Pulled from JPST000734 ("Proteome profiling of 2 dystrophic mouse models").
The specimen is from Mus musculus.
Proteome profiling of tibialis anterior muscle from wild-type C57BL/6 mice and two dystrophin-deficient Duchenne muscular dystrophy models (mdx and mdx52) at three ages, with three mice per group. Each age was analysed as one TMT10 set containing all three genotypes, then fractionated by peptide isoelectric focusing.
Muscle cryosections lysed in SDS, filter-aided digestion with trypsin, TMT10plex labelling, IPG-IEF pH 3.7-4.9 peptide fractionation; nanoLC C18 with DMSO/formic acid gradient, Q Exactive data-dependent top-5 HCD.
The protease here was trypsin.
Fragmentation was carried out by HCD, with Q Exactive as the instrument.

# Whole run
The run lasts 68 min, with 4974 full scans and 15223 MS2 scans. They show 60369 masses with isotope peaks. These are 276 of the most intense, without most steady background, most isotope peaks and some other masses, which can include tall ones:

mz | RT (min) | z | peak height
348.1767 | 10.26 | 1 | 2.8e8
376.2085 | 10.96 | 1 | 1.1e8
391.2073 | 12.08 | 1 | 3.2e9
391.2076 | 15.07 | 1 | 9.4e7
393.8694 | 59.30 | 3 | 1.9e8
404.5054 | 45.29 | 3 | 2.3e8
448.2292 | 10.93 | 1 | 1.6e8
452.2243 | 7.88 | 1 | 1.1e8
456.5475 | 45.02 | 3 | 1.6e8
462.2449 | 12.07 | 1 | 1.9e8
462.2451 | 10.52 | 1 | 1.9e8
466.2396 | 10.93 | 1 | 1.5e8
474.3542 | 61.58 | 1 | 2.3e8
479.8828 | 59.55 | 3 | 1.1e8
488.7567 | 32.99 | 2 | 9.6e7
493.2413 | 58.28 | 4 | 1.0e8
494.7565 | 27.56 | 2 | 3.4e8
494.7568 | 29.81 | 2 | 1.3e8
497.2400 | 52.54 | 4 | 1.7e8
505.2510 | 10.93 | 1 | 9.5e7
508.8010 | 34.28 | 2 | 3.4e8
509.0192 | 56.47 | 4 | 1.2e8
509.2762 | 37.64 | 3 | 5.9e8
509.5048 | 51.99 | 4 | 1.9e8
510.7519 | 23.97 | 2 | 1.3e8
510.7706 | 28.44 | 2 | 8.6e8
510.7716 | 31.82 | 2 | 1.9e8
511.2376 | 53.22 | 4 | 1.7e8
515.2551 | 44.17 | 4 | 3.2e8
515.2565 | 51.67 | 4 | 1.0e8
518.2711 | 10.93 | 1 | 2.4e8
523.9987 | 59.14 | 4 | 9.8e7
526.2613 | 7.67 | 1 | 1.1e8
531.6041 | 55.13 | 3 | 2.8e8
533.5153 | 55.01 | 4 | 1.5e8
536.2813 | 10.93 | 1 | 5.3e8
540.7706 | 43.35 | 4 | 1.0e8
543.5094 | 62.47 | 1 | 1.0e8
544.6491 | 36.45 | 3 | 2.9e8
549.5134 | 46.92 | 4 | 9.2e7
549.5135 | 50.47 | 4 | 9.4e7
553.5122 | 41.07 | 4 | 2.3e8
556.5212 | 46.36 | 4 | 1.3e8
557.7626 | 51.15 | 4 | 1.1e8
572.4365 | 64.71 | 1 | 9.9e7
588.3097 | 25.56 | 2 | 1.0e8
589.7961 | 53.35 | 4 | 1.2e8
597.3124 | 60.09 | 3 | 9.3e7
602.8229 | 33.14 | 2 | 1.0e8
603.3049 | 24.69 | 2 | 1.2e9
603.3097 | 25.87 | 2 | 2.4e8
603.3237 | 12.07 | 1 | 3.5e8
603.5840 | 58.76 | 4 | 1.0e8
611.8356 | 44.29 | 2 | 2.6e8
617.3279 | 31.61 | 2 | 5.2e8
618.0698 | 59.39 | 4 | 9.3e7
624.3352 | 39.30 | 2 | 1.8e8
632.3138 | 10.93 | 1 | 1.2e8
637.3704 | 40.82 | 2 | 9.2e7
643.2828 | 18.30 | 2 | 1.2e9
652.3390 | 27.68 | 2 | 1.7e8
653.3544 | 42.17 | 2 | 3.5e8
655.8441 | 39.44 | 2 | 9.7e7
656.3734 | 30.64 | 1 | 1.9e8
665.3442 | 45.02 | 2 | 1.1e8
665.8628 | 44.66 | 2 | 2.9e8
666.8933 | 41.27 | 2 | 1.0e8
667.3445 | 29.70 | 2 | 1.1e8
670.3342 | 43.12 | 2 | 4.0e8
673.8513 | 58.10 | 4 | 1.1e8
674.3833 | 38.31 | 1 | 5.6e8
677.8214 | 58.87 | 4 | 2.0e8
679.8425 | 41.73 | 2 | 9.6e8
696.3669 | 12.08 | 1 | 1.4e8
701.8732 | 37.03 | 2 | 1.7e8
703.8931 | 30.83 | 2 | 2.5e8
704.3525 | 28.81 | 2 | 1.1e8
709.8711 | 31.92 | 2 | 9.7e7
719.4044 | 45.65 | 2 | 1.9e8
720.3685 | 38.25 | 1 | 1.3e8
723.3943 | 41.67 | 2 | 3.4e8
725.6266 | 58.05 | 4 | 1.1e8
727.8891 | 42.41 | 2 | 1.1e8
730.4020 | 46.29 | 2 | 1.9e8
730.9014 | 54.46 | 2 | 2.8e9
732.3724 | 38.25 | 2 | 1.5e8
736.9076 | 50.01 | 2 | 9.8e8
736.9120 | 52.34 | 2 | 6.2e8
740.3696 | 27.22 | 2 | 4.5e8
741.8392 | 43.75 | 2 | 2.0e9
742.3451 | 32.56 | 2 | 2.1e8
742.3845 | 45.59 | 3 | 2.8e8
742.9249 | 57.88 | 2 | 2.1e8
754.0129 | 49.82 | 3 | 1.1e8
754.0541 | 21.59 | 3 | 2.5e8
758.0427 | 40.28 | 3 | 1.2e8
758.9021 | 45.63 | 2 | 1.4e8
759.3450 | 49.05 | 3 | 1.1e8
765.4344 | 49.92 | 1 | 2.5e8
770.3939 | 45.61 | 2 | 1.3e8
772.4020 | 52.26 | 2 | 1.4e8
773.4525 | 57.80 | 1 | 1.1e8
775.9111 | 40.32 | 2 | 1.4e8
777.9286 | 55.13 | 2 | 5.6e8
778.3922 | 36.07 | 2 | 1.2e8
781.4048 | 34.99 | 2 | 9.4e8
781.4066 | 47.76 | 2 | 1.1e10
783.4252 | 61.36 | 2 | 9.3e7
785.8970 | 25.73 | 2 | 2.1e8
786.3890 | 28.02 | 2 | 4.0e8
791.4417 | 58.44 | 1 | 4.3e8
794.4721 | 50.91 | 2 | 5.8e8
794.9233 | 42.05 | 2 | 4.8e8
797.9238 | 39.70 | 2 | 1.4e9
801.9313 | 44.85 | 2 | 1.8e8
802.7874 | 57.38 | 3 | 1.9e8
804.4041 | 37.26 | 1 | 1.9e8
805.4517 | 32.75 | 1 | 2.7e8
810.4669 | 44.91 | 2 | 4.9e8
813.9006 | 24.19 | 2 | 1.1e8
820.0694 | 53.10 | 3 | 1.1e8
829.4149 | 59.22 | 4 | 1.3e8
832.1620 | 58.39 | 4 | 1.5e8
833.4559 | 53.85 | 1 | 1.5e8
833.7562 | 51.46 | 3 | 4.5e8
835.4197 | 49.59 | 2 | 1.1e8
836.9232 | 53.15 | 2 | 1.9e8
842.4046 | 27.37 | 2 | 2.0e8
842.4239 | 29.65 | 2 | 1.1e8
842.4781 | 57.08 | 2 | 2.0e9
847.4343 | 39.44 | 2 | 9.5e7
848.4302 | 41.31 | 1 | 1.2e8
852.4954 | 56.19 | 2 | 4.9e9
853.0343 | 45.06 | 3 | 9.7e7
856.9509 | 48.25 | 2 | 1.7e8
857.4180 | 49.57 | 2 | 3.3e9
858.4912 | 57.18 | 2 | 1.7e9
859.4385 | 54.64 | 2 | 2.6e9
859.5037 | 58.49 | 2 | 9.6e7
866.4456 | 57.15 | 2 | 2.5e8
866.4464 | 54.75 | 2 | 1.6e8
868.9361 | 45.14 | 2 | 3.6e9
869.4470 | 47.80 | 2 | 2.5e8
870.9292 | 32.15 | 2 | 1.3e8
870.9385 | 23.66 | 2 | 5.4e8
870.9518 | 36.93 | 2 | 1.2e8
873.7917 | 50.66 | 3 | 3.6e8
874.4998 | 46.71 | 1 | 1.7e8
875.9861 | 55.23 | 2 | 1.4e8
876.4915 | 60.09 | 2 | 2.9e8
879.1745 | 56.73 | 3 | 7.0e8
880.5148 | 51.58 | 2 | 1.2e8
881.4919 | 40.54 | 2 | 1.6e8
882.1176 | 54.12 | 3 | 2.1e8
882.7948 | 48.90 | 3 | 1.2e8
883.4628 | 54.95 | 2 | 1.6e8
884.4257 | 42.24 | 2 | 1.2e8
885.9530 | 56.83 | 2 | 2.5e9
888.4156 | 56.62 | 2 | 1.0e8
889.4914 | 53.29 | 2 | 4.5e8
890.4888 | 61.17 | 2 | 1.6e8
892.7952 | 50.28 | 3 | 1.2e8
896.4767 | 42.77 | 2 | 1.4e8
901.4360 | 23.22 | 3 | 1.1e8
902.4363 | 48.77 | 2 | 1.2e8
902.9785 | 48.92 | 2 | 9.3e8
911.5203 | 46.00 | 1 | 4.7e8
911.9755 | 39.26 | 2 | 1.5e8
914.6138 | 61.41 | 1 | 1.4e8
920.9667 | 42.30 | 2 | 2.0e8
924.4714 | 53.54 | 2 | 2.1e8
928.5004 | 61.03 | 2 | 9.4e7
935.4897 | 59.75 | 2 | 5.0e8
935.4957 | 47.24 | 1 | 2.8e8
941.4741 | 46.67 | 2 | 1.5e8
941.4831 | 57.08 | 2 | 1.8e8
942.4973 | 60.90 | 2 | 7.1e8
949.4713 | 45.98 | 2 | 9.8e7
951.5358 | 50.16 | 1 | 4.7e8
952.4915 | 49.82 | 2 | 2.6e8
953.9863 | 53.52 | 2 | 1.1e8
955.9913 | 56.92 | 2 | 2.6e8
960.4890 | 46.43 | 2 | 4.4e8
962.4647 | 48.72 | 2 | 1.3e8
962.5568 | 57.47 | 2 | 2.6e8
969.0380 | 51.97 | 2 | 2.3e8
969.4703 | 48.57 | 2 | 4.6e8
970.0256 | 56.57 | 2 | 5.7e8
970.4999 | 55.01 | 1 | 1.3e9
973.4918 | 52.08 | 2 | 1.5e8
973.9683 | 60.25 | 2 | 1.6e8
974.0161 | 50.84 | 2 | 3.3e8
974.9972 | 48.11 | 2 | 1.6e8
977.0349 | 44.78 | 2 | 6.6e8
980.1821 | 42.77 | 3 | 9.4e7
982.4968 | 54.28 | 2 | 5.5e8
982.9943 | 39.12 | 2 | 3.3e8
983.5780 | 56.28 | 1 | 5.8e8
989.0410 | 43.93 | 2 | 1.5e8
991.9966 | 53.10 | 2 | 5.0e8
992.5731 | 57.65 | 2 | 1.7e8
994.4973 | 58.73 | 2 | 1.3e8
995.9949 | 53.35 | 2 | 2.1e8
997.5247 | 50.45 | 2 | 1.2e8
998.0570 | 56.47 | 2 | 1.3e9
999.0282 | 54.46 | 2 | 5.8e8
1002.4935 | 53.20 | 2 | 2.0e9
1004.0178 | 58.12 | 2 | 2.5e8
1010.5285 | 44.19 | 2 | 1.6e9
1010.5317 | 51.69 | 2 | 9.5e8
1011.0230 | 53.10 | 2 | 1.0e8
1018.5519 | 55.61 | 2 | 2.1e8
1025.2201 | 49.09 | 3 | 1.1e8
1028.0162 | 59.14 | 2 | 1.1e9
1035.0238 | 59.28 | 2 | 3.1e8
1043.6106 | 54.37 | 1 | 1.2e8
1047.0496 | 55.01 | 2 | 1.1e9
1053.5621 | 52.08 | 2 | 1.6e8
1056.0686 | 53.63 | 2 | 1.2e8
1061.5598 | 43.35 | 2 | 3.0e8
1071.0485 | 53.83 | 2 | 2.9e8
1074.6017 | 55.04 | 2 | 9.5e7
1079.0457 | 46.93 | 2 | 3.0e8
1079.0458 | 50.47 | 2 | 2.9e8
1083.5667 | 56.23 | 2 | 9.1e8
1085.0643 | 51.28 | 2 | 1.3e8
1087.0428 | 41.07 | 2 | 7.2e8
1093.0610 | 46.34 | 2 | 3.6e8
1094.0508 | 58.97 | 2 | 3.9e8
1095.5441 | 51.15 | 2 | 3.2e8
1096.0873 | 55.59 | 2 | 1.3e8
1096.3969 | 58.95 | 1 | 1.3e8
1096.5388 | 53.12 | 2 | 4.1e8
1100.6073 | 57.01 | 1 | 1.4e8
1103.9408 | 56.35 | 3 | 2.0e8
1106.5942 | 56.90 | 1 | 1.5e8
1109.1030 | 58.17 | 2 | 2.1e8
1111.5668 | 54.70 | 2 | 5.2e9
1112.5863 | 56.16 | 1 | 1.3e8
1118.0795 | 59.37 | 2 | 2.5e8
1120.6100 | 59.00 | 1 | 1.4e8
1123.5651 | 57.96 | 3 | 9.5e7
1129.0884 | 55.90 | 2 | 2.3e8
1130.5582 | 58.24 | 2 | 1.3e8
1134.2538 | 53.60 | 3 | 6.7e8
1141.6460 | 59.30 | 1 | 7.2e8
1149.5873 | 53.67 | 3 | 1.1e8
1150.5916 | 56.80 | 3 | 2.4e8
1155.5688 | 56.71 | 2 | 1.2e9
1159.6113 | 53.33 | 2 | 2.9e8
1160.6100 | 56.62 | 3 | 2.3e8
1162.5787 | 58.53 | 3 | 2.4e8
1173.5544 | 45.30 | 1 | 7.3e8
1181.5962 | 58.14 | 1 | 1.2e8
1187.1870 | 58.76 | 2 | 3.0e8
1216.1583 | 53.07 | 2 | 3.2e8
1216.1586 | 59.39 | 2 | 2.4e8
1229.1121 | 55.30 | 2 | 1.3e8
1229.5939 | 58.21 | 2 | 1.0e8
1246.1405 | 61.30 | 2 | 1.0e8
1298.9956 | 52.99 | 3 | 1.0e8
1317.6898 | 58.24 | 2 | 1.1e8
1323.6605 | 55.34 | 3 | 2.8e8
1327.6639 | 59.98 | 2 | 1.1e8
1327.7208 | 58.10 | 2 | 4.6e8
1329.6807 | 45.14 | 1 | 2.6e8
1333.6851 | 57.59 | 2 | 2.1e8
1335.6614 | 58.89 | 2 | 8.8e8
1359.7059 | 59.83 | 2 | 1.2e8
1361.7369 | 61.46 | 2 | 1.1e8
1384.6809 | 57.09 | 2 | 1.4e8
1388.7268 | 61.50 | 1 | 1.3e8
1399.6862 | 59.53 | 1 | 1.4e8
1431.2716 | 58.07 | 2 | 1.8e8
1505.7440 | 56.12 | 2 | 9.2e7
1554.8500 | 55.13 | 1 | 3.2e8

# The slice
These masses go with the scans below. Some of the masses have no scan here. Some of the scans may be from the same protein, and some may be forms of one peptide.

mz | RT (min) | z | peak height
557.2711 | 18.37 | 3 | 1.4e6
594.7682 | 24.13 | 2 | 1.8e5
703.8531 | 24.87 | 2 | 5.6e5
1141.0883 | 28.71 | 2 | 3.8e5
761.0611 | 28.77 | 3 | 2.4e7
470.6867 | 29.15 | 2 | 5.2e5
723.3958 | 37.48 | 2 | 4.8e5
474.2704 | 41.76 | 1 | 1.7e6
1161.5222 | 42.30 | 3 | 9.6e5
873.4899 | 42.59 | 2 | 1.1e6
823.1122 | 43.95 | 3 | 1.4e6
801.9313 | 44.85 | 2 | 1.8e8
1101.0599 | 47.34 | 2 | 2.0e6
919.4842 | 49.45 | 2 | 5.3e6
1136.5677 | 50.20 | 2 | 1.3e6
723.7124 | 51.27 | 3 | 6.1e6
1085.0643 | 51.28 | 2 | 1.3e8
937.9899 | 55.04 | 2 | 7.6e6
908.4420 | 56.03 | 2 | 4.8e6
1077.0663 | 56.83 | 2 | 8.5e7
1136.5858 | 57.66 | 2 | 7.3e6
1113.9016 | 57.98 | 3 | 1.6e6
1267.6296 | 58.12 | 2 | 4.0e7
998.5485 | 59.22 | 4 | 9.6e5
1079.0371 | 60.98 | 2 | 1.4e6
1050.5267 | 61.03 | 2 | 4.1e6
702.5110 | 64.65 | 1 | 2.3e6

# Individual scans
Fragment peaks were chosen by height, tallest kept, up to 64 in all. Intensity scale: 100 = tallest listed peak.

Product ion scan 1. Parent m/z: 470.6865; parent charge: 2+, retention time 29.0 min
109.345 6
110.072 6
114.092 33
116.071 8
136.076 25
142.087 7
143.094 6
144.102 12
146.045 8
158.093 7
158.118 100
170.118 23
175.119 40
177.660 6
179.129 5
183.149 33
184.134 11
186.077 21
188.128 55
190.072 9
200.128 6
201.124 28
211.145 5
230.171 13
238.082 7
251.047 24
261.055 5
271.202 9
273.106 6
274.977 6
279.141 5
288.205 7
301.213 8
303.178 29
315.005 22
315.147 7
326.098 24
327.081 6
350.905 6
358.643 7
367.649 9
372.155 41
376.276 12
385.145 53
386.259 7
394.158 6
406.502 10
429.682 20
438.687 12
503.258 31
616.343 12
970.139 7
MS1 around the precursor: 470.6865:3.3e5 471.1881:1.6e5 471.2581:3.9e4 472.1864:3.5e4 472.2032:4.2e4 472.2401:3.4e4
Peak identities: none made
Match: no confident match

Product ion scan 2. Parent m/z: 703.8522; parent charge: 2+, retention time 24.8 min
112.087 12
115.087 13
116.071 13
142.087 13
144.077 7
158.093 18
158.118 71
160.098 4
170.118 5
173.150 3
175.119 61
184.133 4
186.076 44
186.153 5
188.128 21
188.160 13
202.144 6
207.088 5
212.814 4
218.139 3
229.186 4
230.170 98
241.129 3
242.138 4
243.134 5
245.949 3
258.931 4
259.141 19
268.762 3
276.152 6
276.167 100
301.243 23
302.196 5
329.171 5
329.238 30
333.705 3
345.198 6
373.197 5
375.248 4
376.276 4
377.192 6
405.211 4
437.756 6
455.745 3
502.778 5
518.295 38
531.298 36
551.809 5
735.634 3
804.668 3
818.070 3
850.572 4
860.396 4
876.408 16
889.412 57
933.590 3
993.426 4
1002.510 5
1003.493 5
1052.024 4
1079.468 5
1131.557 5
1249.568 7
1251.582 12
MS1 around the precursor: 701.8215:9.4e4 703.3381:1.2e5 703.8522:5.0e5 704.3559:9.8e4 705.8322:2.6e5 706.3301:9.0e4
Peak identities:
175.119,y1
276.167,y2
405.211,y3
518.295,y4
876.408,y7
329.238,b1
531.298,b3
889.412,b6
158.093,y1-NH3
259.141,y2-NH3
301.243,a1
243.134,int(LE)
112.087,Imm-R-NH3
230.170,tag ion
Match: [+229.1629]-VSDNEDLETR [0.99]
Protein: Cardiomyopathy-associated protein 5 (Cmya5, Q70KF4)

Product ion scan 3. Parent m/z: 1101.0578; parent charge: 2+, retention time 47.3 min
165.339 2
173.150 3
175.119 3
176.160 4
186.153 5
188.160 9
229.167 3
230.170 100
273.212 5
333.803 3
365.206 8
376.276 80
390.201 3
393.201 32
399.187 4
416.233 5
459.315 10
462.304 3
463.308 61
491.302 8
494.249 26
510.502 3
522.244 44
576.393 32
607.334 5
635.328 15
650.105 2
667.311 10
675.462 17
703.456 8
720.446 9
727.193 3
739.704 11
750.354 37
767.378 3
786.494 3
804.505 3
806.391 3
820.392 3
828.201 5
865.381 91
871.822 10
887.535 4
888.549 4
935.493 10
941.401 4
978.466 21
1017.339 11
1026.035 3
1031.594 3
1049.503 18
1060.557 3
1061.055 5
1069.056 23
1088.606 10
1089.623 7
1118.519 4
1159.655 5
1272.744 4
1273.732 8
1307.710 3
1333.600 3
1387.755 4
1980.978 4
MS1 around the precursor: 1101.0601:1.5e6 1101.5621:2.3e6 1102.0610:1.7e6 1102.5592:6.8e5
Peak identities:
376.276,y1
463.308,y2
576.393,y3
675.462,y4
804.505,y5
393.201,b1
522.244,b2
635.328,b3
750.354,b4
865.381,b5
978.466,b6
1049.503,b7
786.494,y5-H2O
887.535,y6-CH4SO
1159.655,y9-CH4SO
1272.744,y10-CH4SO
1118.519,b8-H2O
365.206,a1
494.249,a2
607.334,a3
1069.056,prec-CH4SO++
230.170,tag ion
Match: [+229.1629]-M[+31.9898]EIDDLASNM[+15.9949]EVISK[+229.1629] [0.90]
Protein: Myosin-1 (Myh1, Q5SX40)

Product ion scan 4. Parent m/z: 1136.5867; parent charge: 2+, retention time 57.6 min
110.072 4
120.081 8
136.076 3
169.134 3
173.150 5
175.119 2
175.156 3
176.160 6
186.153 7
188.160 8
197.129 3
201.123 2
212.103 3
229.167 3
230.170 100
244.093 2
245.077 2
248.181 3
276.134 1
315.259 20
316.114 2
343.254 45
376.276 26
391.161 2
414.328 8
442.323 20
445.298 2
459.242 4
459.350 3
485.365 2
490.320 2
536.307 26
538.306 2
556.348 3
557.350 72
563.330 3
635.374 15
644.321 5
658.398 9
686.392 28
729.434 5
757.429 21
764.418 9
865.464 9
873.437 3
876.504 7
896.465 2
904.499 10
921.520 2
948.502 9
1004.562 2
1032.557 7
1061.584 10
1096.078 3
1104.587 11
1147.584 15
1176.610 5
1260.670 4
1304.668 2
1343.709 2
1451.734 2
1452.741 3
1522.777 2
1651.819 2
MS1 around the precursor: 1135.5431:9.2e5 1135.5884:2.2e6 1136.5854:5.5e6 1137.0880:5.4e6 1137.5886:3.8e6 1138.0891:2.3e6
Peak identities:
376.276,y1
536.307,y2
635.374,y3
764.418,y4
865.464,y5
343.254,b1
442.323,b2
557.350,b3
686.392,b4
757.429,b5
904.499,b6
1032.557,b7
1147.584,b8
1260.670,b9
948.502,y6-CH4SO
1061.584,y7-CH4SO
1176.610,y8-CH4SO
1304.668,y9-CH4SO
1451.734,y10-CH4SO
1522.777,y11-CH4SO
1651.819,y12-CH4SO
1343.709,b10-CH4SO
315.259,a1
414.328,a2
658.398,a4
729.434,a5
876.504,a6
1004.562,a7
1104.587,prec-CH4SO++
244.093,int(QD)
245.077,int(DE)
276.134,int(FQ)
316.114,int(DEA)
391.161,int(FQD)
120.081,Imm-F
230.170,tag ion
1452.741,y10-CH4SO isotope
Match: [+229.1629]-LVDEAFQDLM[+15.9949]TEVC[+57.0215]K[+229.1629] [0.99]
Protein: Myomesin-1 (Myom1, Q62234)

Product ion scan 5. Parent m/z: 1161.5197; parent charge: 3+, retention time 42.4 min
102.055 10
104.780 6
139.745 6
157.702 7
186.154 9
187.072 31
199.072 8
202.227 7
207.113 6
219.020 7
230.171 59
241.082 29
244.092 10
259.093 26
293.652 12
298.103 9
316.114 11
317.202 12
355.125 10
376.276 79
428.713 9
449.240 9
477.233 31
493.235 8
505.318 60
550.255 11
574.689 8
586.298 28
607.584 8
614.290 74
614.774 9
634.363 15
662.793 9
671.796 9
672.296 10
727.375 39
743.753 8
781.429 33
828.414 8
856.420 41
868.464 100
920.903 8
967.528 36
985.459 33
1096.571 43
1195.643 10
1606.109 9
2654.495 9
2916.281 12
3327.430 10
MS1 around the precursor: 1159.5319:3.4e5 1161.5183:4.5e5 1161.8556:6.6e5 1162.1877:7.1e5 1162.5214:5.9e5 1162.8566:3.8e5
Peak identities:
376.276,y1
505.318,y2
634.363,y3
781.429,y4
868.464,y5
967.528,y6
1096.571,y7
1195.643,y8
317.202,b1
477.233,b2
614.290,b3
727.375,b4
856.420,b5
428.713,b5++
985.459,b6
493.235,b6++
550.255,b8++
614.774,b9++
671.796,b10++
662.793,b10-H2O++
449.240,a2
586.298,a3
187.072,int(EG)
241.082,int(EE-H2O)
244.092,int(EN)
259.093,int(EE)
298.103,int(EEG-H2O)
316.114,int(EEG)
102.055,Imm-E
230.171,tag ion
672.296,b10++ isotope
Match: [+229.1629]-SC[+57.0215]HLEEGGENGEEGGEEEEVEVSFEEK[+229.1629] [0.99]
Protein: Ryanodine receptor 1 (Ryr1, E9PZQ0)

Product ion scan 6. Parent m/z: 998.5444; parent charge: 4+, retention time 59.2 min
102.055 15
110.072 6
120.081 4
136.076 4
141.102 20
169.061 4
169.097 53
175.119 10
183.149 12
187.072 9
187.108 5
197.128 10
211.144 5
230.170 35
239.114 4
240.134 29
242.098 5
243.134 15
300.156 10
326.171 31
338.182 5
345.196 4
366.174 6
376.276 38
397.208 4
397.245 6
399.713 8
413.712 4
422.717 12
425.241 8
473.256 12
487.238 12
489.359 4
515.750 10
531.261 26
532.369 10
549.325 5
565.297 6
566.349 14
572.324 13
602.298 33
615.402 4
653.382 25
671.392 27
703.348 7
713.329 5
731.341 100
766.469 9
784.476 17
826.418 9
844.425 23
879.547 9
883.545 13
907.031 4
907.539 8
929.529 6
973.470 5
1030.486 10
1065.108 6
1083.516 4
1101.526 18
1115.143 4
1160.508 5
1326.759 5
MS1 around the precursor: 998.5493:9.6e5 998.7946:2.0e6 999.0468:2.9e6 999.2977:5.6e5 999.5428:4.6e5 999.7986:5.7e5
Peak identities:
376.276,y1
566.349,y2
653.382,y3
766.469,y4
879.547,y5
907.031,y11++
345.196,b1
531.261,b3
602.298,b4
731.341,b5
844.425,b6
973.470,b7
1030.486,b8
1101.526,b9
549.325,y2-NH3
713.329,b5-H2O
826.418,b6-H2O
1083.516,b9-H2O
703.348,a5
141.102,int(AP-CO)
169.097,int(AP)
183.149,int(PL-CO)
187.072,int(AD)
187.108,int(VS)
211.144,int(PL)
240.134,int(APA)
243.134,int(EI)
300.156,int(IEG)
326.171,int(PLD)
397.208,int(APLD)
425.241,int(PLDV)
565.297,int(PAAPLD)
102.055,Imm-E
136.076,Imm-Y
230.170,tag ion
907.539,y11++ isotope
Match: [+229.1629]-DADAEIEGAPAAPLDVVSLDANK[+229.1629]DYIIISW[+3.9949]K[+229.1629] [0.40] or something else [0.60]
Protein: Myomesin-1 (Myom1, Q62234), if the peptide is right

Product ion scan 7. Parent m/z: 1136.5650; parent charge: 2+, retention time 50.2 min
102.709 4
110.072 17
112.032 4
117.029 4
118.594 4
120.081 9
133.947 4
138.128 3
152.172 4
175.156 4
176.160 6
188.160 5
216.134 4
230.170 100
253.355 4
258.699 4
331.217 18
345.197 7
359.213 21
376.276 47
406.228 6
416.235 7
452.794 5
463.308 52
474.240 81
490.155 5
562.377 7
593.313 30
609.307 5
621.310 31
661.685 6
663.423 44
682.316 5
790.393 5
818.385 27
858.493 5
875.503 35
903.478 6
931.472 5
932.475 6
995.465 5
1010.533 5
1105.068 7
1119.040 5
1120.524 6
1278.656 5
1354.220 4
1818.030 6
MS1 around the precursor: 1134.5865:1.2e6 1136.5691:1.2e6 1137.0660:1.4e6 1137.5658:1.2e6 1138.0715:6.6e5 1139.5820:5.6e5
Peak identities:
376.276,y1
463.308,y2
562.377,y3
663.423,y4
875.503,y6
359.213,b1
474.240,b2
621.310,b3
995.465,b6
818.385,b5-CH4SO
931.472,b6-CH4SO
331.217,a1
593.313,a3
120.081,Imm-F
230.170,tag ion
932.475,b6-CH4SO isotope
Match: [+229.1629]-EDFM[+15.9949]NIC[+57.0215]IEPDTVSK[+229.1629] [0.99]
Protein: Acylglycerol kinase, mitochondrial (Agk, Q9ESW4)

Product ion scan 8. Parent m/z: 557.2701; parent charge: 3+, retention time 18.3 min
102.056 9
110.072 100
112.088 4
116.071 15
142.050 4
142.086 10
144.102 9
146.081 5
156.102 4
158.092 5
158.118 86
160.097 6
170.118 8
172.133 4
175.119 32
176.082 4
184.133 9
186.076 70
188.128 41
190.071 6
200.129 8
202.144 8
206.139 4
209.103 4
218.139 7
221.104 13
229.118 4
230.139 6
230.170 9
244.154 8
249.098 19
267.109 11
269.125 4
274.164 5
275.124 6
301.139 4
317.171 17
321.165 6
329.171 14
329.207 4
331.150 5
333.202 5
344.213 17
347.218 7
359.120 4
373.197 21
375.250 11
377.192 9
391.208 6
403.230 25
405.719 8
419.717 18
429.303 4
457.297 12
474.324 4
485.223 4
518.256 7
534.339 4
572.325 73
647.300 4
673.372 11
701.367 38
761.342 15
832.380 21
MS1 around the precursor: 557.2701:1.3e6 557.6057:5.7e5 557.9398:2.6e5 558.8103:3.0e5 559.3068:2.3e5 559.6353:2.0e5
Peak identities:
175.119,y1
403.230,y3
518.256,y4
647.300,y5
761.342,y6
832.380,y7
485.223,y8++
344.213,b1
457.297,b2
572.325,b3
701.367,b4
419.717,b5++
158.092,y1-NH3
429.303,a2
673.372,a4
209.103,int(HA)
229.118,int(ID)
249.098,int(EH-H2O)
267.109,int(EH)
359.120,int(NED)
102.056,Imm-E
110.072,Imm-H
112.088,Imm-R-NH3
230.170,tag ion
Match: [+229.1629]-NIDEHANEDVER [0.99]
Protein: Ras-related protein Rab-10 (Rab10, P61027)

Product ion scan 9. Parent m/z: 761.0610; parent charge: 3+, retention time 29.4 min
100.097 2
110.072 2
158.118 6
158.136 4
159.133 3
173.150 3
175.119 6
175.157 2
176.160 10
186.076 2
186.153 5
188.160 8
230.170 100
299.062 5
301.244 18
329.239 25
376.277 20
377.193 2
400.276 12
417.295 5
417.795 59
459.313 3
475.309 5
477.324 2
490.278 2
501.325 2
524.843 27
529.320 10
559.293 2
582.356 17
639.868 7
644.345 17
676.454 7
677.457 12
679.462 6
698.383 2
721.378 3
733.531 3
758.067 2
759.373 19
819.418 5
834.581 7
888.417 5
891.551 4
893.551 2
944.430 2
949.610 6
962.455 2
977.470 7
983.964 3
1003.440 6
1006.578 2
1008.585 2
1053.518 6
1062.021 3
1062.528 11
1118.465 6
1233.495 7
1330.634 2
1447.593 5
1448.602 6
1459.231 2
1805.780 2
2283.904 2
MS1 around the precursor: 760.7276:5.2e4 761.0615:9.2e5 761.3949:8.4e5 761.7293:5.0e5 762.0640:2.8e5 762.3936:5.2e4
Peak identities:
376.277,y1
733.531,y2
834.581,y3
417.795,y3++
949.610,y4
475.309,y4++
524.843,y5++
582.356,y6++
639.868,y7++
819.418,y10++
329.239,b1
400.276,b2
529.320,b3
644.345,b4
759.373,b5
888.417,b6
1003.440,b7
1118.465,b8
1233.495,b9
1447.593,b11
301.244,a1
501.325,a3
459.313,int(TK[+229.1629])
230.170,tag ion
1448.602,b11 isotope
Match: [+229.1629]-VAEDDEDDDVDTK[+229.1629]K[+229.1629] [0.99]
Protein: Prothymosin alpha (Ptma, P26350)

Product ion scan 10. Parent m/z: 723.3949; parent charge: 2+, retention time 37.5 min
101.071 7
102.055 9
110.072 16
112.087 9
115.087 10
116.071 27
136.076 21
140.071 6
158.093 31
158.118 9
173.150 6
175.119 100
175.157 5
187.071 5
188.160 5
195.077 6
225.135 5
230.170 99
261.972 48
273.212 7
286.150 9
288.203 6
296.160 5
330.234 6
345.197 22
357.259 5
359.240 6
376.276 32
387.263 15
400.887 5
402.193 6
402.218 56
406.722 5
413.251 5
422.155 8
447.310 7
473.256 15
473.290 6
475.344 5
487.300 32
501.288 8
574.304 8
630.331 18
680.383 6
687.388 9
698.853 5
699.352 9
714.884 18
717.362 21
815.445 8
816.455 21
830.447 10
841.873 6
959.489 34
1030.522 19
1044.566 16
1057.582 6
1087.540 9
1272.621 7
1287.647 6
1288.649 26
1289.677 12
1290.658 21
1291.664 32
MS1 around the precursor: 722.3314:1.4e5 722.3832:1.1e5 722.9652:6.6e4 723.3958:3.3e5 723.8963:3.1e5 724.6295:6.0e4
Peak identities:
175.119,y1
487.300,y4
816.455,y7
473.256,y8++
1044.566,y9
402.218,b2
501.288,b3
630.331,b4
717.362,b5
830.447,b6
959.489,b7
1030.522,b8
158.093,y1-NH3
286.150,y2-NH3
699.352,b5-H2O
473.290,a3
714.884,prec-NH3++
101.071,Imm-Q
102.055,Imm-E
112.087,Imm-R-NH3
230.170,tag ion
Match: [+229.1629]-GDVESIEAIQR [0.99]
Protein: Leucine-rich PPR motif-containing protein, mitochondrial (Lrpprc, Q6PB66)

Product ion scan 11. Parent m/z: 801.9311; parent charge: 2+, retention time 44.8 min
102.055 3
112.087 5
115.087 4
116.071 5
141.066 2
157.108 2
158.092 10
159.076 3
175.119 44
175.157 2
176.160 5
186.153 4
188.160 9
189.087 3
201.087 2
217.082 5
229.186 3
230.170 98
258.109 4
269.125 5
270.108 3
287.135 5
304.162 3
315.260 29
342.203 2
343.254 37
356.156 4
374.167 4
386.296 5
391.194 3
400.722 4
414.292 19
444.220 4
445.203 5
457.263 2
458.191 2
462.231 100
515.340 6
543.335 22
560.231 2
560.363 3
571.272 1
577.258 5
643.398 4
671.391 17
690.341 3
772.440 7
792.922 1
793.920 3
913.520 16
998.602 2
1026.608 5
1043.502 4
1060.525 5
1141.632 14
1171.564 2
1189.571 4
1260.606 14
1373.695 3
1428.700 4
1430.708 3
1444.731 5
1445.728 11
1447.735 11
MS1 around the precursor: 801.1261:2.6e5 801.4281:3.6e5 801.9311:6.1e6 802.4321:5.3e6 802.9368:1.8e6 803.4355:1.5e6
Peak identities:
175.119,y1
304.162,y2
391.194,y3
462.231,y4
577.258,y5
690.341,y6
1060.525,y9
1189.571,y10
1260.606,y11
343.254,b1
414.292,b2
543.335,b3
671.391,b4
913.520,b6
1026.608,b7
1141.632,b8
157.108,y1-H2O
158.092,y1-NH3
287.135,y2-NH3
374.167,y3-NH3
444.220,y4-H2O
445.203,y4-NH3
560.231,y5-NH3
1043.502,y9-NH3
1171.564,y10-H2O
315.260,a1
386.296,a2
515.340,a3
643.398,a4
998.602,a7
792.922,prec-H2O++
141.066,int(AS-H2O)
159.076,int(AS)
189.087,int(SE-CO)
201.087,int(AE)
217.082,int(SE)
258.109,int(EQ)
342.203,int(LLD)
458.191,int(AEQE)
102.055,Imm-E
112.087,Imm-R-NH3
230.170,tag ion
Match: [+229.1629]-IAEQELLDASER [0.99]
Protein: Myosin-1 (Myh1, Q5SX40) (or a close relative)

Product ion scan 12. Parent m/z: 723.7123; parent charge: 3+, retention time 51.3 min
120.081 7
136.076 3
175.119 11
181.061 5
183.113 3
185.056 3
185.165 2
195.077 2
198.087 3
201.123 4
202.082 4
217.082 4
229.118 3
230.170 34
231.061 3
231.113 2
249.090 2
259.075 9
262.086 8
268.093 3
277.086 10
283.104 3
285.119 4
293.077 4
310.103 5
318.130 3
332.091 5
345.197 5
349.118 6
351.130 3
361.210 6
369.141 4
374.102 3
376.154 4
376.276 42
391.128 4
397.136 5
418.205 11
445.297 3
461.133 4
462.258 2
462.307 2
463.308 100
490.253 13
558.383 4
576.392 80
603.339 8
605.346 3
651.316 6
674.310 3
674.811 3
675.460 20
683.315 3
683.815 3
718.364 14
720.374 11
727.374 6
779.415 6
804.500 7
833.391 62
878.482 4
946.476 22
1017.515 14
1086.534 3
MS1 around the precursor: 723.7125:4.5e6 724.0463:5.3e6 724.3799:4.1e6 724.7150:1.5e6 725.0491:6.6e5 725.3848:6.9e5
Against scan 3, the neutral mass is about 31.99 Da lighter. The peaks in common include that scan's y1, y2, y3, y4 and y5. Moved by the same mass: that scan's b1 to 361.210, b2 to 490.253, b3 to 603.339, b4 to 718.364, b5 to 833.391.
Peak identities:
376.276,y1
463.308,y2
576.392,y3
675.460,y4
804.500,y5
361.210,b1
490.253,b2
603.339,b3
718.364,b4
833.391,b5
946.476,b6
1017.515,b7
445.297,y2-H2O
558.383,y3-H2O
1086.534,b8-H2O
462.258,a2
183.113,int(IS-H2O)
201.123,int(IS)
202.082,int(SN)
229.118,int(ID)
231.061,int(DD)
249.090,int(M[+15.9949]E-CO)
259.075,int(M[+15.9949]E-H2O)
262.086,int(NM[+15.9949])
277.086,int(M[+15.9949]E)
349.118,int(SNM[+15.9949])
376.154,int(M[+15.9949]EV)
391.128,int(NM[+15.9949]E)
230.170,tag ion
Match: [+229.1629]-MEIDDLASNM[+15.9949]EVISK[+229.1629] [0.99]
Protein: Myosin-1 (Myh1, Q5SX40)

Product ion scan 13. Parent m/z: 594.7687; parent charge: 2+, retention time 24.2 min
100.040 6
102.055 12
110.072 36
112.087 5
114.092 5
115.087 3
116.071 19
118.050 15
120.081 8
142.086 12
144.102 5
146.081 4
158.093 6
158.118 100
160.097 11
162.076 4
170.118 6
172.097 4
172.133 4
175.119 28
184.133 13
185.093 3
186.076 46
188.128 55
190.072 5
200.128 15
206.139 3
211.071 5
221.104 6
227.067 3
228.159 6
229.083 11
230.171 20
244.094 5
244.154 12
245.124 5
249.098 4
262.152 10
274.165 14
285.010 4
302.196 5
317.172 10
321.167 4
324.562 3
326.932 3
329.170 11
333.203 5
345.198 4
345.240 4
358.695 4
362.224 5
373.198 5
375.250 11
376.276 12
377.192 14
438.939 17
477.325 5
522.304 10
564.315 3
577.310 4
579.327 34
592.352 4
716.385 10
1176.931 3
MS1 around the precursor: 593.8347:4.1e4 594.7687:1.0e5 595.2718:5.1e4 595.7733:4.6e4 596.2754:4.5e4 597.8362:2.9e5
Peak identities: none made
Match: not identified

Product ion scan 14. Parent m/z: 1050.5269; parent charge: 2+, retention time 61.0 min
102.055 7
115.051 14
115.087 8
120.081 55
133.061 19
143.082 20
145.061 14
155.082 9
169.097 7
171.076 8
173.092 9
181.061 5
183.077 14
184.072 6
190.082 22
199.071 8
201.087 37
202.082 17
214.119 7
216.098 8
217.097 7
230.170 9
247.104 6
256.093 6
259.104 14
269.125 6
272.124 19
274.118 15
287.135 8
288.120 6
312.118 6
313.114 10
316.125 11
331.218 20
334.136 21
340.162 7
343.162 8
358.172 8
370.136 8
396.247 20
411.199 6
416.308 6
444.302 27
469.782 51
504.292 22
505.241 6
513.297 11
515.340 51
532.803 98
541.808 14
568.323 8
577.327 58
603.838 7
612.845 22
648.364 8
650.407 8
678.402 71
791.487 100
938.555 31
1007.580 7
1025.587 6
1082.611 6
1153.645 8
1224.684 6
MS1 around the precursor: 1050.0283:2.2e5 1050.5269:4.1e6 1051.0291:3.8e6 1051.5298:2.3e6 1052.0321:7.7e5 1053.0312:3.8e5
Peak identities:
133.061,y2
190.082,y3
247.104,y4
334.136,y5
331.218,b1
444.302,b2
515.340,b3
678.402,b4
791.487,b5
938.555,b6
1025.587,b7
1082.611,b8
1153.645,b9
1224.684,b10
115.051,y2-H2O
316.125,y5-H2O
1007.580,b7-H2O
416.308,a2
650.407,a4
115.087,int(AA-CO)
143.082,int(AA)
145.061,int(SG)
173.092,int(AE-CO)
183.077,int(AE-H2O)
184.072,int(SGG-H2O)
201.087,int(AE)
202.082,int(SGG)
214.119,int(AAA)
216.098,int(SGA)
259.104,int(SGGG)
272.124,int(AAE)
287.135,int(SGAA)
288.120,int(AES)
343.162,int(AAAE)
102.055,Imm-E
120.081,Imm-F
230.170,tag ion
Match: [+229.1629]-TLAYLFSGAAAAAEAESGGGG [0.99]
Protein: Myosin-1 (Myh1, Q5SX40)

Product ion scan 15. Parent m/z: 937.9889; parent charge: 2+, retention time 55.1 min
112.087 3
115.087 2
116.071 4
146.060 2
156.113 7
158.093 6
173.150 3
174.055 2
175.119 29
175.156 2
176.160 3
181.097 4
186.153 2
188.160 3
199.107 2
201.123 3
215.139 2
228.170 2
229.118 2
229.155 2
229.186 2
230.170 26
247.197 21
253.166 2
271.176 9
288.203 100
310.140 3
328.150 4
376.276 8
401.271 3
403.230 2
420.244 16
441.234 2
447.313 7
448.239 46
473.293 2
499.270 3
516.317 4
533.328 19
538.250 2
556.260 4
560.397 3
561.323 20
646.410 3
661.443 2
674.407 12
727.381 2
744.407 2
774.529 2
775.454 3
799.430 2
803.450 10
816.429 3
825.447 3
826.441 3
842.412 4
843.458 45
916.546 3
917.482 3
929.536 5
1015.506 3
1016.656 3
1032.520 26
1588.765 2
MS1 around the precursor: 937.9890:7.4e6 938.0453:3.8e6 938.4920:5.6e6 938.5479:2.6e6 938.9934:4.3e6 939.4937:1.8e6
Peak identities:
175.119,y1
288.203,y2
403.230,y3
516.317,y4
843.458,y7
448.239,b1
561.323,b2
674.407,b3
803.450,b4
1032.520,b6
158.093,y1-NH3
271.176,y2-NH3
825.447,y7-H2O
420.244,a1
533.328,a2
646.410,a3
775.454,a4
181.097,int(PT-H2O)
199.107,int(PT)
201.123,int(LD-CO)
229.118,int(LD)
310.140,int(PTE-H2O)
328.150,int(PTE)
441.234,int(PTEL)
556.260,int(PTELD)
112.087,Imm-R-NH3
230.170,tag ion
Match: [+229.1629]-W[+31.9898]ILENDPTELDLR [0.90]
Protein: E3 ubiquitin-protein ligase NEDD4 (Nedd4, P46935)

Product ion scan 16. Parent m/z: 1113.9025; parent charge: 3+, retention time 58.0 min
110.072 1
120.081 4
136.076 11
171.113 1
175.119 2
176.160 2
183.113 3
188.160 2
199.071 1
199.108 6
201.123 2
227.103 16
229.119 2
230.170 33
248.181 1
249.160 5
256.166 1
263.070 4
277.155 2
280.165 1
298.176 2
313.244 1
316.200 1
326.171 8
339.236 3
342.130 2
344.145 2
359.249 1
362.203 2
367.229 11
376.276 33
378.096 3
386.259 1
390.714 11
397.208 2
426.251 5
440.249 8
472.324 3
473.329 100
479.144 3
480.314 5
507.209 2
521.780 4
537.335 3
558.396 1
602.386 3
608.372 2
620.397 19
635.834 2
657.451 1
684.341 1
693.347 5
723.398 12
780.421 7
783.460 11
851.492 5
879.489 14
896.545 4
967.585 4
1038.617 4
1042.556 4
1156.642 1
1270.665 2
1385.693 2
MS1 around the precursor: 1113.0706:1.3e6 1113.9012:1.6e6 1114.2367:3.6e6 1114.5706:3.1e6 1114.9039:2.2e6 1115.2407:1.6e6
Peak identities:
376.276,y1
473.329,y2
620.397,y3
783.460,y4
896.545,y5
967.585,y6
1038.617,y7
367.229,b1
480.314,b2
537.335,b3
608.372,b4
723.398,b5
362.203,b5++
780.421,b6
390.714,b6++
879.489,b7
440.249,b7++
1042.556,b8
521.780,b8++
1270.665,b10
635.834,b10++
1385.693,b11
693.347,b11++
359.249,y1-NH3
602.386,y3-H2O
684.341,b11-H2O++
339.236,a1
851.492,a7
171.113,int(LG)
199.108,int(PE-CO)
201.123,int(LD-CO)
227.103,int(PE)
229.119,int(LD)
249.160,int(YL-CO)
256.166,int(AAL)
263.070,int(DM[+15.9949])
277.155,int(YL)
326.171,int(PEV)
342.130,int(DPE)
344.145,int(LDD)
378.096,int(DM[+15.9949]D)
397.208,int(PEVA)
479.144,int(TDM[+15.9949]D)
507.209,int(YLDD)
110.072,Imm-H
120.081,Imm-F
136.076,Imm-Y
230.170,tag ion
Match: [+229.1629]-HLGADGVYLDDLTDM[+15.9949]DPEVAALYFPK[+229.1629] [0.99]
Protein: Phosphatidate phosphatase LPIN1 (Lpin1, Q91ZP3)

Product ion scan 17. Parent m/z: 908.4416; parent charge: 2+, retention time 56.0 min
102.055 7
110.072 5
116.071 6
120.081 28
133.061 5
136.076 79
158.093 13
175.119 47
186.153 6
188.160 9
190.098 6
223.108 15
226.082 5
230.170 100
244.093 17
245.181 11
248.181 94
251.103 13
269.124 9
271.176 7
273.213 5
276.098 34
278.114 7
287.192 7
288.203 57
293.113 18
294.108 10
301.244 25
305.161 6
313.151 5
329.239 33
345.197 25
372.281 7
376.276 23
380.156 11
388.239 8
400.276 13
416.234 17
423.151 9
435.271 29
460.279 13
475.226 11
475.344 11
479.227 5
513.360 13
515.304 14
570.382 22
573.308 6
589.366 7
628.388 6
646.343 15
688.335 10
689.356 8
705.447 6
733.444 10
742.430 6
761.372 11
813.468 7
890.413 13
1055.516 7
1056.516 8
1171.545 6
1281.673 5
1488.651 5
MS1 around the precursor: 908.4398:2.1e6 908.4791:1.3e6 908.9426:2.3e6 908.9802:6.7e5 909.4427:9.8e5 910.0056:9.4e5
Peak identities:
175.119,y1
435.271,y3
1055.516,y8
329.239,b1
460.279,b2
646.343,b4
761.372,b5
890.413,b6
158.093,y1-NH3
305.161,y2-NH3
301.244,a1
102.055,Imm-E
120.081,Imm-F
230.170,tag ion
1056.516,y8 isotope
Match: [+229.1629]-VMADDEFTQDLFR [0.99]
Protein: Ryanodine receptor 1 (Ryr1, E9PZQ0)

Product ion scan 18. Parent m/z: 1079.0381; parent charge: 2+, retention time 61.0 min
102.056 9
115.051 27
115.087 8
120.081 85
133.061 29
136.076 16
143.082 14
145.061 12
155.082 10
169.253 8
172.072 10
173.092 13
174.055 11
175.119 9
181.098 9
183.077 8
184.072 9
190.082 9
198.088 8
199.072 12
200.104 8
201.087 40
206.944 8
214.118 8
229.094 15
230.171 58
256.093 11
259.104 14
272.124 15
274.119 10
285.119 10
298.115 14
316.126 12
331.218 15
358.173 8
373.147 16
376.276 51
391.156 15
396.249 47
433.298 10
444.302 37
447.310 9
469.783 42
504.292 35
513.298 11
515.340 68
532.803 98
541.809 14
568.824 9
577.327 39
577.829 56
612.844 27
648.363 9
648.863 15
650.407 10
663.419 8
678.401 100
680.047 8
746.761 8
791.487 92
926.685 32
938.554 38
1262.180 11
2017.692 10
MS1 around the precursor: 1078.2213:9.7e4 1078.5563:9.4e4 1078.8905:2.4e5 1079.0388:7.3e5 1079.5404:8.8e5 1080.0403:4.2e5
Against scan 14, this peptide measures about 57.02 Da heavier. Recurring here: scan 14's b1, b2, b3, b4, b5, b6, y2 and y3. Moved by the same mass: that scan's y5 to 391.156 (y6 here).
Peak identities:
133.061,y2
190.082,y3
391.156,y6
331.218,b1
444.302,b2
515.340,b3
678.401,b4
791.487,b5
938.554,b6
115.051,y2-H2O
172.072,y3-H2O
229.094,y4-H2O
373.147,y6-H2O
650.407,a4
200.104,int(GAA)
214.118,int(AAA)
259.104,int(SGGG)
272.124,int(AAE)
102.056,Imm-E
120.081,Imm-F
136.076,Imm-Y
230.171,tag ion
Match: [+229.1629]-TLAYLFSGAAAAAEAESGGGGG [0.90]
Protein: Myosin-1 (Myh1, Q5SX40)

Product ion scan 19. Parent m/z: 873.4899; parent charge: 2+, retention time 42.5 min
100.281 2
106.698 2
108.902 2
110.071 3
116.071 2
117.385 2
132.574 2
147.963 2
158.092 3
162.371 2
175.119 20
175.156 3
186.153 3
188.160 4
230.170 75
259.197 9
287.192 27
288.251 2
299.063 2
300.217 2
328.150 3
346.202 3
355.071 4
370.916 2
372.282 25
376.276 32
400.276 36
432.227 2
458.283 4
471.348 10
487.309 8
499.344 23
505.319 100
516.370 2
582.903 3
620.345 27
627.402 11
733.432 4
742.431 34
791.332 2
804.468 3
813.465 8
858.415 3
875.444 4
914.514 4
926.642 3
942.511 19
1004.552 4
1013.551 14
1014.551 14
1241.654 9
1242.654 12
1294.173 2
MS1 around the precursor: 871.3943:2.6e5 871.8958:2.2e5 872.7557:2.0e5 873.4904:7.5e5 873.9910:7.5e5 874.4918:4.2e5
Peak identities:
376.276,y1
505.319,y2
620.345,y3
733.432,y4
804.468,y5
1004.552,y7
287.192,b1
400.276,b2
499.344,b3
627.402,b4
742.431,b5
813.465,b6
942.511,b7
1013.551,b8
1241.654,b10
487.309,y2-H2O
259.197,a1
372.282,a2
471.348,a3
914.514,a7
230.170,tag ion
1014.551,b8 isotope
1242.654,b10 isotope
Match: [+229.1629]-GLVQDAEAIN[+0.9840]EK[+229.1629] [0.99]
Protein: Laminin subunit alpha-2 (Lama2, Q60675)

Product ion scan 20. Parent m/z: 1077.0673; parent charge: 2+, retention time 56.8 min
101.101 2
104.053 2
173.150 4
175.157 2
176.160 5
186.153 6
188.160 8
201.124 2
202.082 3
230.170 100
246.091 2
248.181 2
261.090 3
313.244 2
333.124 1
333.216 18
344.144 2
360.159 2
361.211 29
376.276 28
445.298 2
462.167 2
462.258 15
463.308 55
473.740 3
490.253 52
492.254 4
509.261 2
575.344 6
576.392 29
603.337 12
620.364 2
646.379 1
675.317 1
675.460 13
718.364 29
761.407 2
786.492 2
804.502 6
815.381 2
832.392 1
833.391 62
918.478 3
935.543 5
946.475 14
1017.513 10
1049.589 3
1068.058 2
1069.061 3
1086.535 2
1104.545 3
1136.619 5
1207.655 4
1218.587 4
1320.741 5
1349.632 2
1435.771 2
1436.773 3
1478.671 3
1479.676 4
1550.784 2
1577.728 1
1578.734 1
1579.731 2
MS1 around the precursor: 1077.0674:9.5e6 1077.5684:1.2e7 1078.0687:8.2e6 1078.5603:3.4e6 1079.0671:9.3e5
Against scan 12, this peptide measures about 16.00 Da lighter. Recurring here: that scan's b5, b6, b7, y1, y2, y3, y4 and y5.
Peak identities:
376.276,y1
463.308,y2
576.392,y3
675.460,y4
804.502,y5
935.543,y6
1049.589,y7
1136.619,y8
1207.655,y9
1320.741,y10
1435.771,y11
1550.784,y12
361.211,b1
490.253,b2
603.337,b3
718.364,b4
833.391,b5
946.475,b6
1017.513,b7
1104.545,b8
1218.587,b9
1349.632,b10
1478.671,b11
1577.728,b12
445.298,y2-H2O
786.492,y5-H2O
815.381,b5-H2O
1086.535,b8-H2O
333.216,a1
462.258,a2
575.344,a3
918.478,a6
1068.058,prec-H2O++
201.124,int(IS)
202.082,int(SN)
246.091,int(NM)
261.090,int(ME)
333.124,int(SNM)
344.144,int(IDD)
360.159,int(MEV)
462.167,int(SNME)
104.053,Imm-M
230.170,tag ion
1436.773,y11 isotope
1479.676,b11 isotope
1578.734,b12 isotope
1579.731,b12 2nd isotope
Match: [+229.1629]-MEIDDLASNMEVISK[+229.1629] [0.99]
Protein: Myosin-1 (Myh1, Q5SX40)

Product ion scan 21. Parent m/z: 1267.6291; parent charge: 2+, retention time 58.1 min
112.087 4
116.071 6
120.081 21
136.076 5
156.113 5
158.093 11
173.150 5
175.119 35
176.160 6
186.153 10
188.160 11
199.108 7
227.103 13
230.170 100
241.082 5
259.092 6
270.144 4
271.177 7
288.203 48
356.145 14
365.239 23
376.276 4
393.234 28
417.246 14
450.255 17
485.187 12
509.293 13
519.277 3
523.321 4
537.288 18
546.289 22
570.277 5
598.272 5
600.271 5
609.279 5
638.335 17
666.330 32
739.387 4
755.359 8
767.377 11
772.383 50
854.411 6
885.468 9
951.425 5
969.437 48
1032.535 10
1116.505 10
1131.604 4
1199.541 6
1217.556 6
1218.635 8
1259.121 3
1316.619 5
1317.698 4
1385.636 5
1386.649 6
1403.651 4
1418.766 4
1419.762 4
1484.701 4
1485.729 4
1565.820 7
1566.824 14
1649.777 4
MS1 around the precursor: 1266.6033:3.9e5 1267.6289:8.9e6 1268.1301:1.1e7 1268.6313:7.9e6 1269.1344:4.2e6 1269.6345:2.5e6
Peak identities:
175.119,y1
288.203,y2
417.246,y3
546.289,y4
772.383,y6
885.468,y7
1032.535,y8
1131.604,y9
1218.635,y10
1317.698,y11
1418.766,y12
1565.820,y13
393.234,b1
450.255,b2
537.288,b3
666.330,b4
767.377,b5
854.411,b6
969.437,b7
1116.505,b8
1217.556,b9
1316.619,b10
1403.651,b11
1649.777,b13
158.093,y1-NH3
271.177,y2-NH3
755.359,y6-NH3
519.277,b3-H2O
951.425,b7-H2O
1199.541,b9-H2O
1385.636,b11-H2O
1484.701,b12-H2O
365.239,a1
509.293,a3
638.335,a4
739.387,a5
1259.121,prec-NH3++
199.108,int(PE-CO)
227.103,int(PE)
241.082,int(EE-H2O)
259.092,int(EE)
356.145,int(PEE)
485.187,int(PEEE)
598.272,int(PEEEL)
112.087,Imm-R-NH3
120.081,Imm-F
136.076,Imm-Y
230.170,tag ion
1386.649,b11-H2O isotope
1419.762,y12 isotope
Match: [+229.1629]-YGSETSDFTVSVFIPEEELR [0.99]
Protein: Myomesin-1 (Myom1, Q62234)

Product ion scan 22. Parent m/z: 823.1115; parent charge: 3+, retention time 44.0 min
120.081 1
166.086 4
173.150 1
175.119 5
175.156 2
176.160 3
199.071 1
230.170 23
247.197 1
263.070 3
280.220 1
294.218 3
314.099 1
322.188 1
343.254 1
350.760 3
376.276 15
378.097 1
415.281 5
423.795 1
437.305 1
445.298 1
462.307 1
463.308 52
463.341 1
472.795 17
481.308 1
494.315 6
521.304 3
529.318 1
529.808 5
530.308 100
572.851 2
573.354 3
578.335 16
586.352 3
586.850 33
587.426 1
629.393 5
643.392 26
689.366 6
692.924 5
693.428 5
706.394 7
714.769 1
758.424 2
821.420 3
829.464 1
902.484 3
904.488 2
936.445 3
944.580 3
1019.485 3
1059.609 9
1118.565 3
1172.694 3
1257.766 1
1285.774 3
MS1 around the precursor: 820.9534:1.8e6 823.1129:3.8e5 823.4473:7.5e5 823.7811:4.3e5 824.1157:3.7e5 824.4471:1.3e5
Peak identities:
376.276,y1
463.308,y2
578.335,y3
706.394,y4
821.420,y5
936.445,y6
587.426,b1
294.218,b1++
350.760,b2++
415.281,b3++
944.580,b4
472.795,b4++
1059.609,b5
530.308,b5++
1172.694,b6
586.850,b6++
1285.774,b7
643.392,b7++
692.924,b8++
445.298,y2-H2O
689.366,y4-NH3
1019.485,y7-CH4SO
521.304,b5-H2O++
263.070,int(M[+15.9949]D)
378.097,int(M[+15.9949]DD)
230.170,tag ion
693.428,b8++ isotope
Match: [+229.1629]-K[+229.1629]LEDDILVM[+15.9949]DDQN[+0.9840]SK[+229.1629] [0.99]
Protein: Myosin-11 (Myh11, O08638)

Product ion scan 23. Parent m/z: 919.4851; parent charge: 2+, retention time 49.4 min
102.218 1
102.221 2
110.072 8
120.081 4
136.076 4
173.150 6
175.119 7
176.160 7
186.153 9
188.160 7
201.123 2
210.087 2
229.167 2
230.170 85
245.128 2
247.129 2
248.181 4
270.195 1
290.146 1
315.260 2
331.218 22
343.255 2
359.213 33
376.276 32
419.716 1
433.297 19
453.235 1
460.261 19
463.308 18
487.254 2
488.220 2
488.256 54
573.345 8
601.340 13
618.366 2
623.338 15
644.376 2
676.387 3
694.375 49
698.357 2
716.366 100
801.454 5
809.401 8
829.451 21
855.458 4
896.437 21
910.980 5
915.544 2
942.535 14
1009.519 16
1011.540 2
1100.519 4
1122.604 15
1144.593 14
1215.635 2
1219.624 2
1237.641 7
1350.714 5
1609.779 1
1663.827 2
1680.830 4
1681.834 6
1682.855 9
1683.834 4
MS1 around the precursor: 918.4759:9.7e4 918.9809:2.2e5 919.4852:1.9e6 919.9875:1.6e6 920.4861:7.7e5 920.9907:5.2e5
Peak identities:
376.276,y1
463.308,y2
623.338,y3
694.375,y4
809.401,y5
896.437,y6
1009.519,y7
1122.604,y8
1237.641,y9
1350.714,y10
359.213,b1
488.256,b2
601.340,b3
716.366,b4
829.451,b5
942.535,b6
1144.593,b8
1215.635,b9
1219.624,y9-H2O
698.357,b4-H2O
331.218,a1
460.261,a2
573.345,a3
801.454,a5
201.123,int(LS)
230.170,tag ion
Match: [+229.1629]-EEIDILSDAC[+57.0215]SK[+229.1629] [0.99]
Protein: Mitochondrial proton/calcium exchanger protein (Letm1, Q9Z2I0)

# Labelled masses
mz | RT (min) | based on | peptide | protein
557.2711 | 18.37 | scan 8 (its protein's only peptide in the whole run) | [+229.1629]-NIDEHANEDVER | Rab10 (rests on one peptide)
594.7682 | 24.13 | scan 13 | not assigned | -
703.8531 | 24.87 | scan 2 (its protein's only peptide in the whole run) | [+229.1629]-VSDNEDLETR | Cmya5 (rests on one peptide)
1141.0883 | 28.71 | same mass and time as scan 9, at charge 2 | [+229.1629]-VAEDDEDDDVDTK[+229.1629]K[+229.1629] | Ptma
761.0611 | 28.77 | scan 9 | [+229.1629]-VAEDDEDDDVDTK[+229.1629]K[+229.1629] | Ptma
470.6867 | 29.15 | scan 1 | not assigned | -
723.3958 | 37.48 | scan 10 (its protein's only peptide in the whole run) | [+229.1629]-GDVESIEAIQR | Lrpprc (rests on one peptide)
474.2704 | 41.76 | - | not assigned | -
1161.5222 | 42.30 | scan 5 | [+229.1629]-SC[+57.0215]HLEEGGENGEEGGEEEEVEVSFEEK[+229.1629] | Ryr1
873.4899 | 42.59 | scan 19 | [+229.1629]-GLVQDAEAIN[+0.9840]EK[+229.1629] | Lama2
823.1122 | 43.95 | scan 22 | [+229.1629]-K[+229.1629]LEDDILVM[+15.9949]DDQN[+0.9840]SK[+229.1629] | Myh11
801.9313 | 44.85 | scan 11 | [+229.1629]-IAEQELLDASER | Myh1 (or a close relative)
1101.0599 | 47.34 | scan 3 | [+229.1629]-M[+31.9898]EIDDLASNM[+15.9949]EVISK[+229.1629] | Myh1
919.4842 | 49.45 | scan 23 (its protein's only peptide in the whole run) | [+229.1629]-EEIDILSDAC[+57.0215]SK[+229.1629] | Letm1 (rests on one peptide)
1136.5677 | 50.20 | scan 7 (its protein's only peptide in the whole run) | [+229.1629]-EDFM[+15.9949]NIC[+57.0215]IEPDTVSK[+229.1629] | Agk (rests on one peptide)
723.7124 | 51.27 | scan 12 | [+229.1629]-MEIDDLASNM[+15.9949]EVISK[+229.1629] | Myh1
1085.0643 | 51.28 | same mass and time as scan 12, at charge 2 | [+229.1629]-MEIDDLASNM[+15.9949]EVISK[+229.1629] | Myh1
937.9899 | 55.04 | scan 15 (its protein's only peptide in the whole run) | [+229.1629]-W[+31.9898]ILENDPTELDLR | Nedd4 (rests on one peptide)
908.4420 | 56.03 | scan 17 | [+229.1629]-VMADDEFTQDLFR | Ryr1
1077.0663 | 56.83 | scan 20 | [+229.1629]-MEIDDLASNMEVISK[+229.1629] | Myh1
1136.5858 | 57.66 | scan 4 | [+229.1629]-LVDEAFQDLM[+15.9949]TEVC[+57.0215]K[+229.1629] | Myom1
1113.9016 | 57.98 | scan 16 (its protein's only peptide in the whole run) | [+229.1629]-HLGADGVYLDDLTDM[+15.9949]DPEVAALYFPK[+229.1629] | Lpin1 (rests on one peptide)
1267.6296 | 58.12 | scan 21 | [+229.1629]-YGSETSDFTVSVFIPEEELR | Myom1
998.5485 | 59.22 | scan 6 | [+229.1629]-DADAEIEGAPAAPLDVVSLDANK[+229.1629]DYIIISW[+3.9949]K[+229.1629] (only a guess) | Myom1, if the peptide is right
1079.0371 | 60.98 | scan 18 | [+229.1629]-TLAYLFSGAAAAAEAESGGGGG | Myh1
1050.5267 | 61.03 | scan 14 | [+229.1629]-TLAYLFSGAAAAAEAESGGGG | Myh1
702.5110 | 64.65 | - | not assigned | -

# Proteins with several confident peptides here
- Scans 3, 11, 12, 14, 18 and 20: 4 peptides of Myosin-1 (Myh1, Q5SX40). These scans cover residues 619-640, 1233-1247 and 1708-1719 of its 1942 residues. 1 of the peptides could also come from a close relative.
- Scans 4 and 21: 2 peptides of Myomesin-1 (Myom1, Q62234). These scans cover residues 1425-1439 and 1634-1653 of its 1667 residues. Scan 6 may belong here too.
- Scans 5 and 17: 2 peptides of Ryanodine receptor 1 (Ryr1, E9PZQ0). These scans cover residues 3733-3759 and 3877-3889 of its 5035 residues.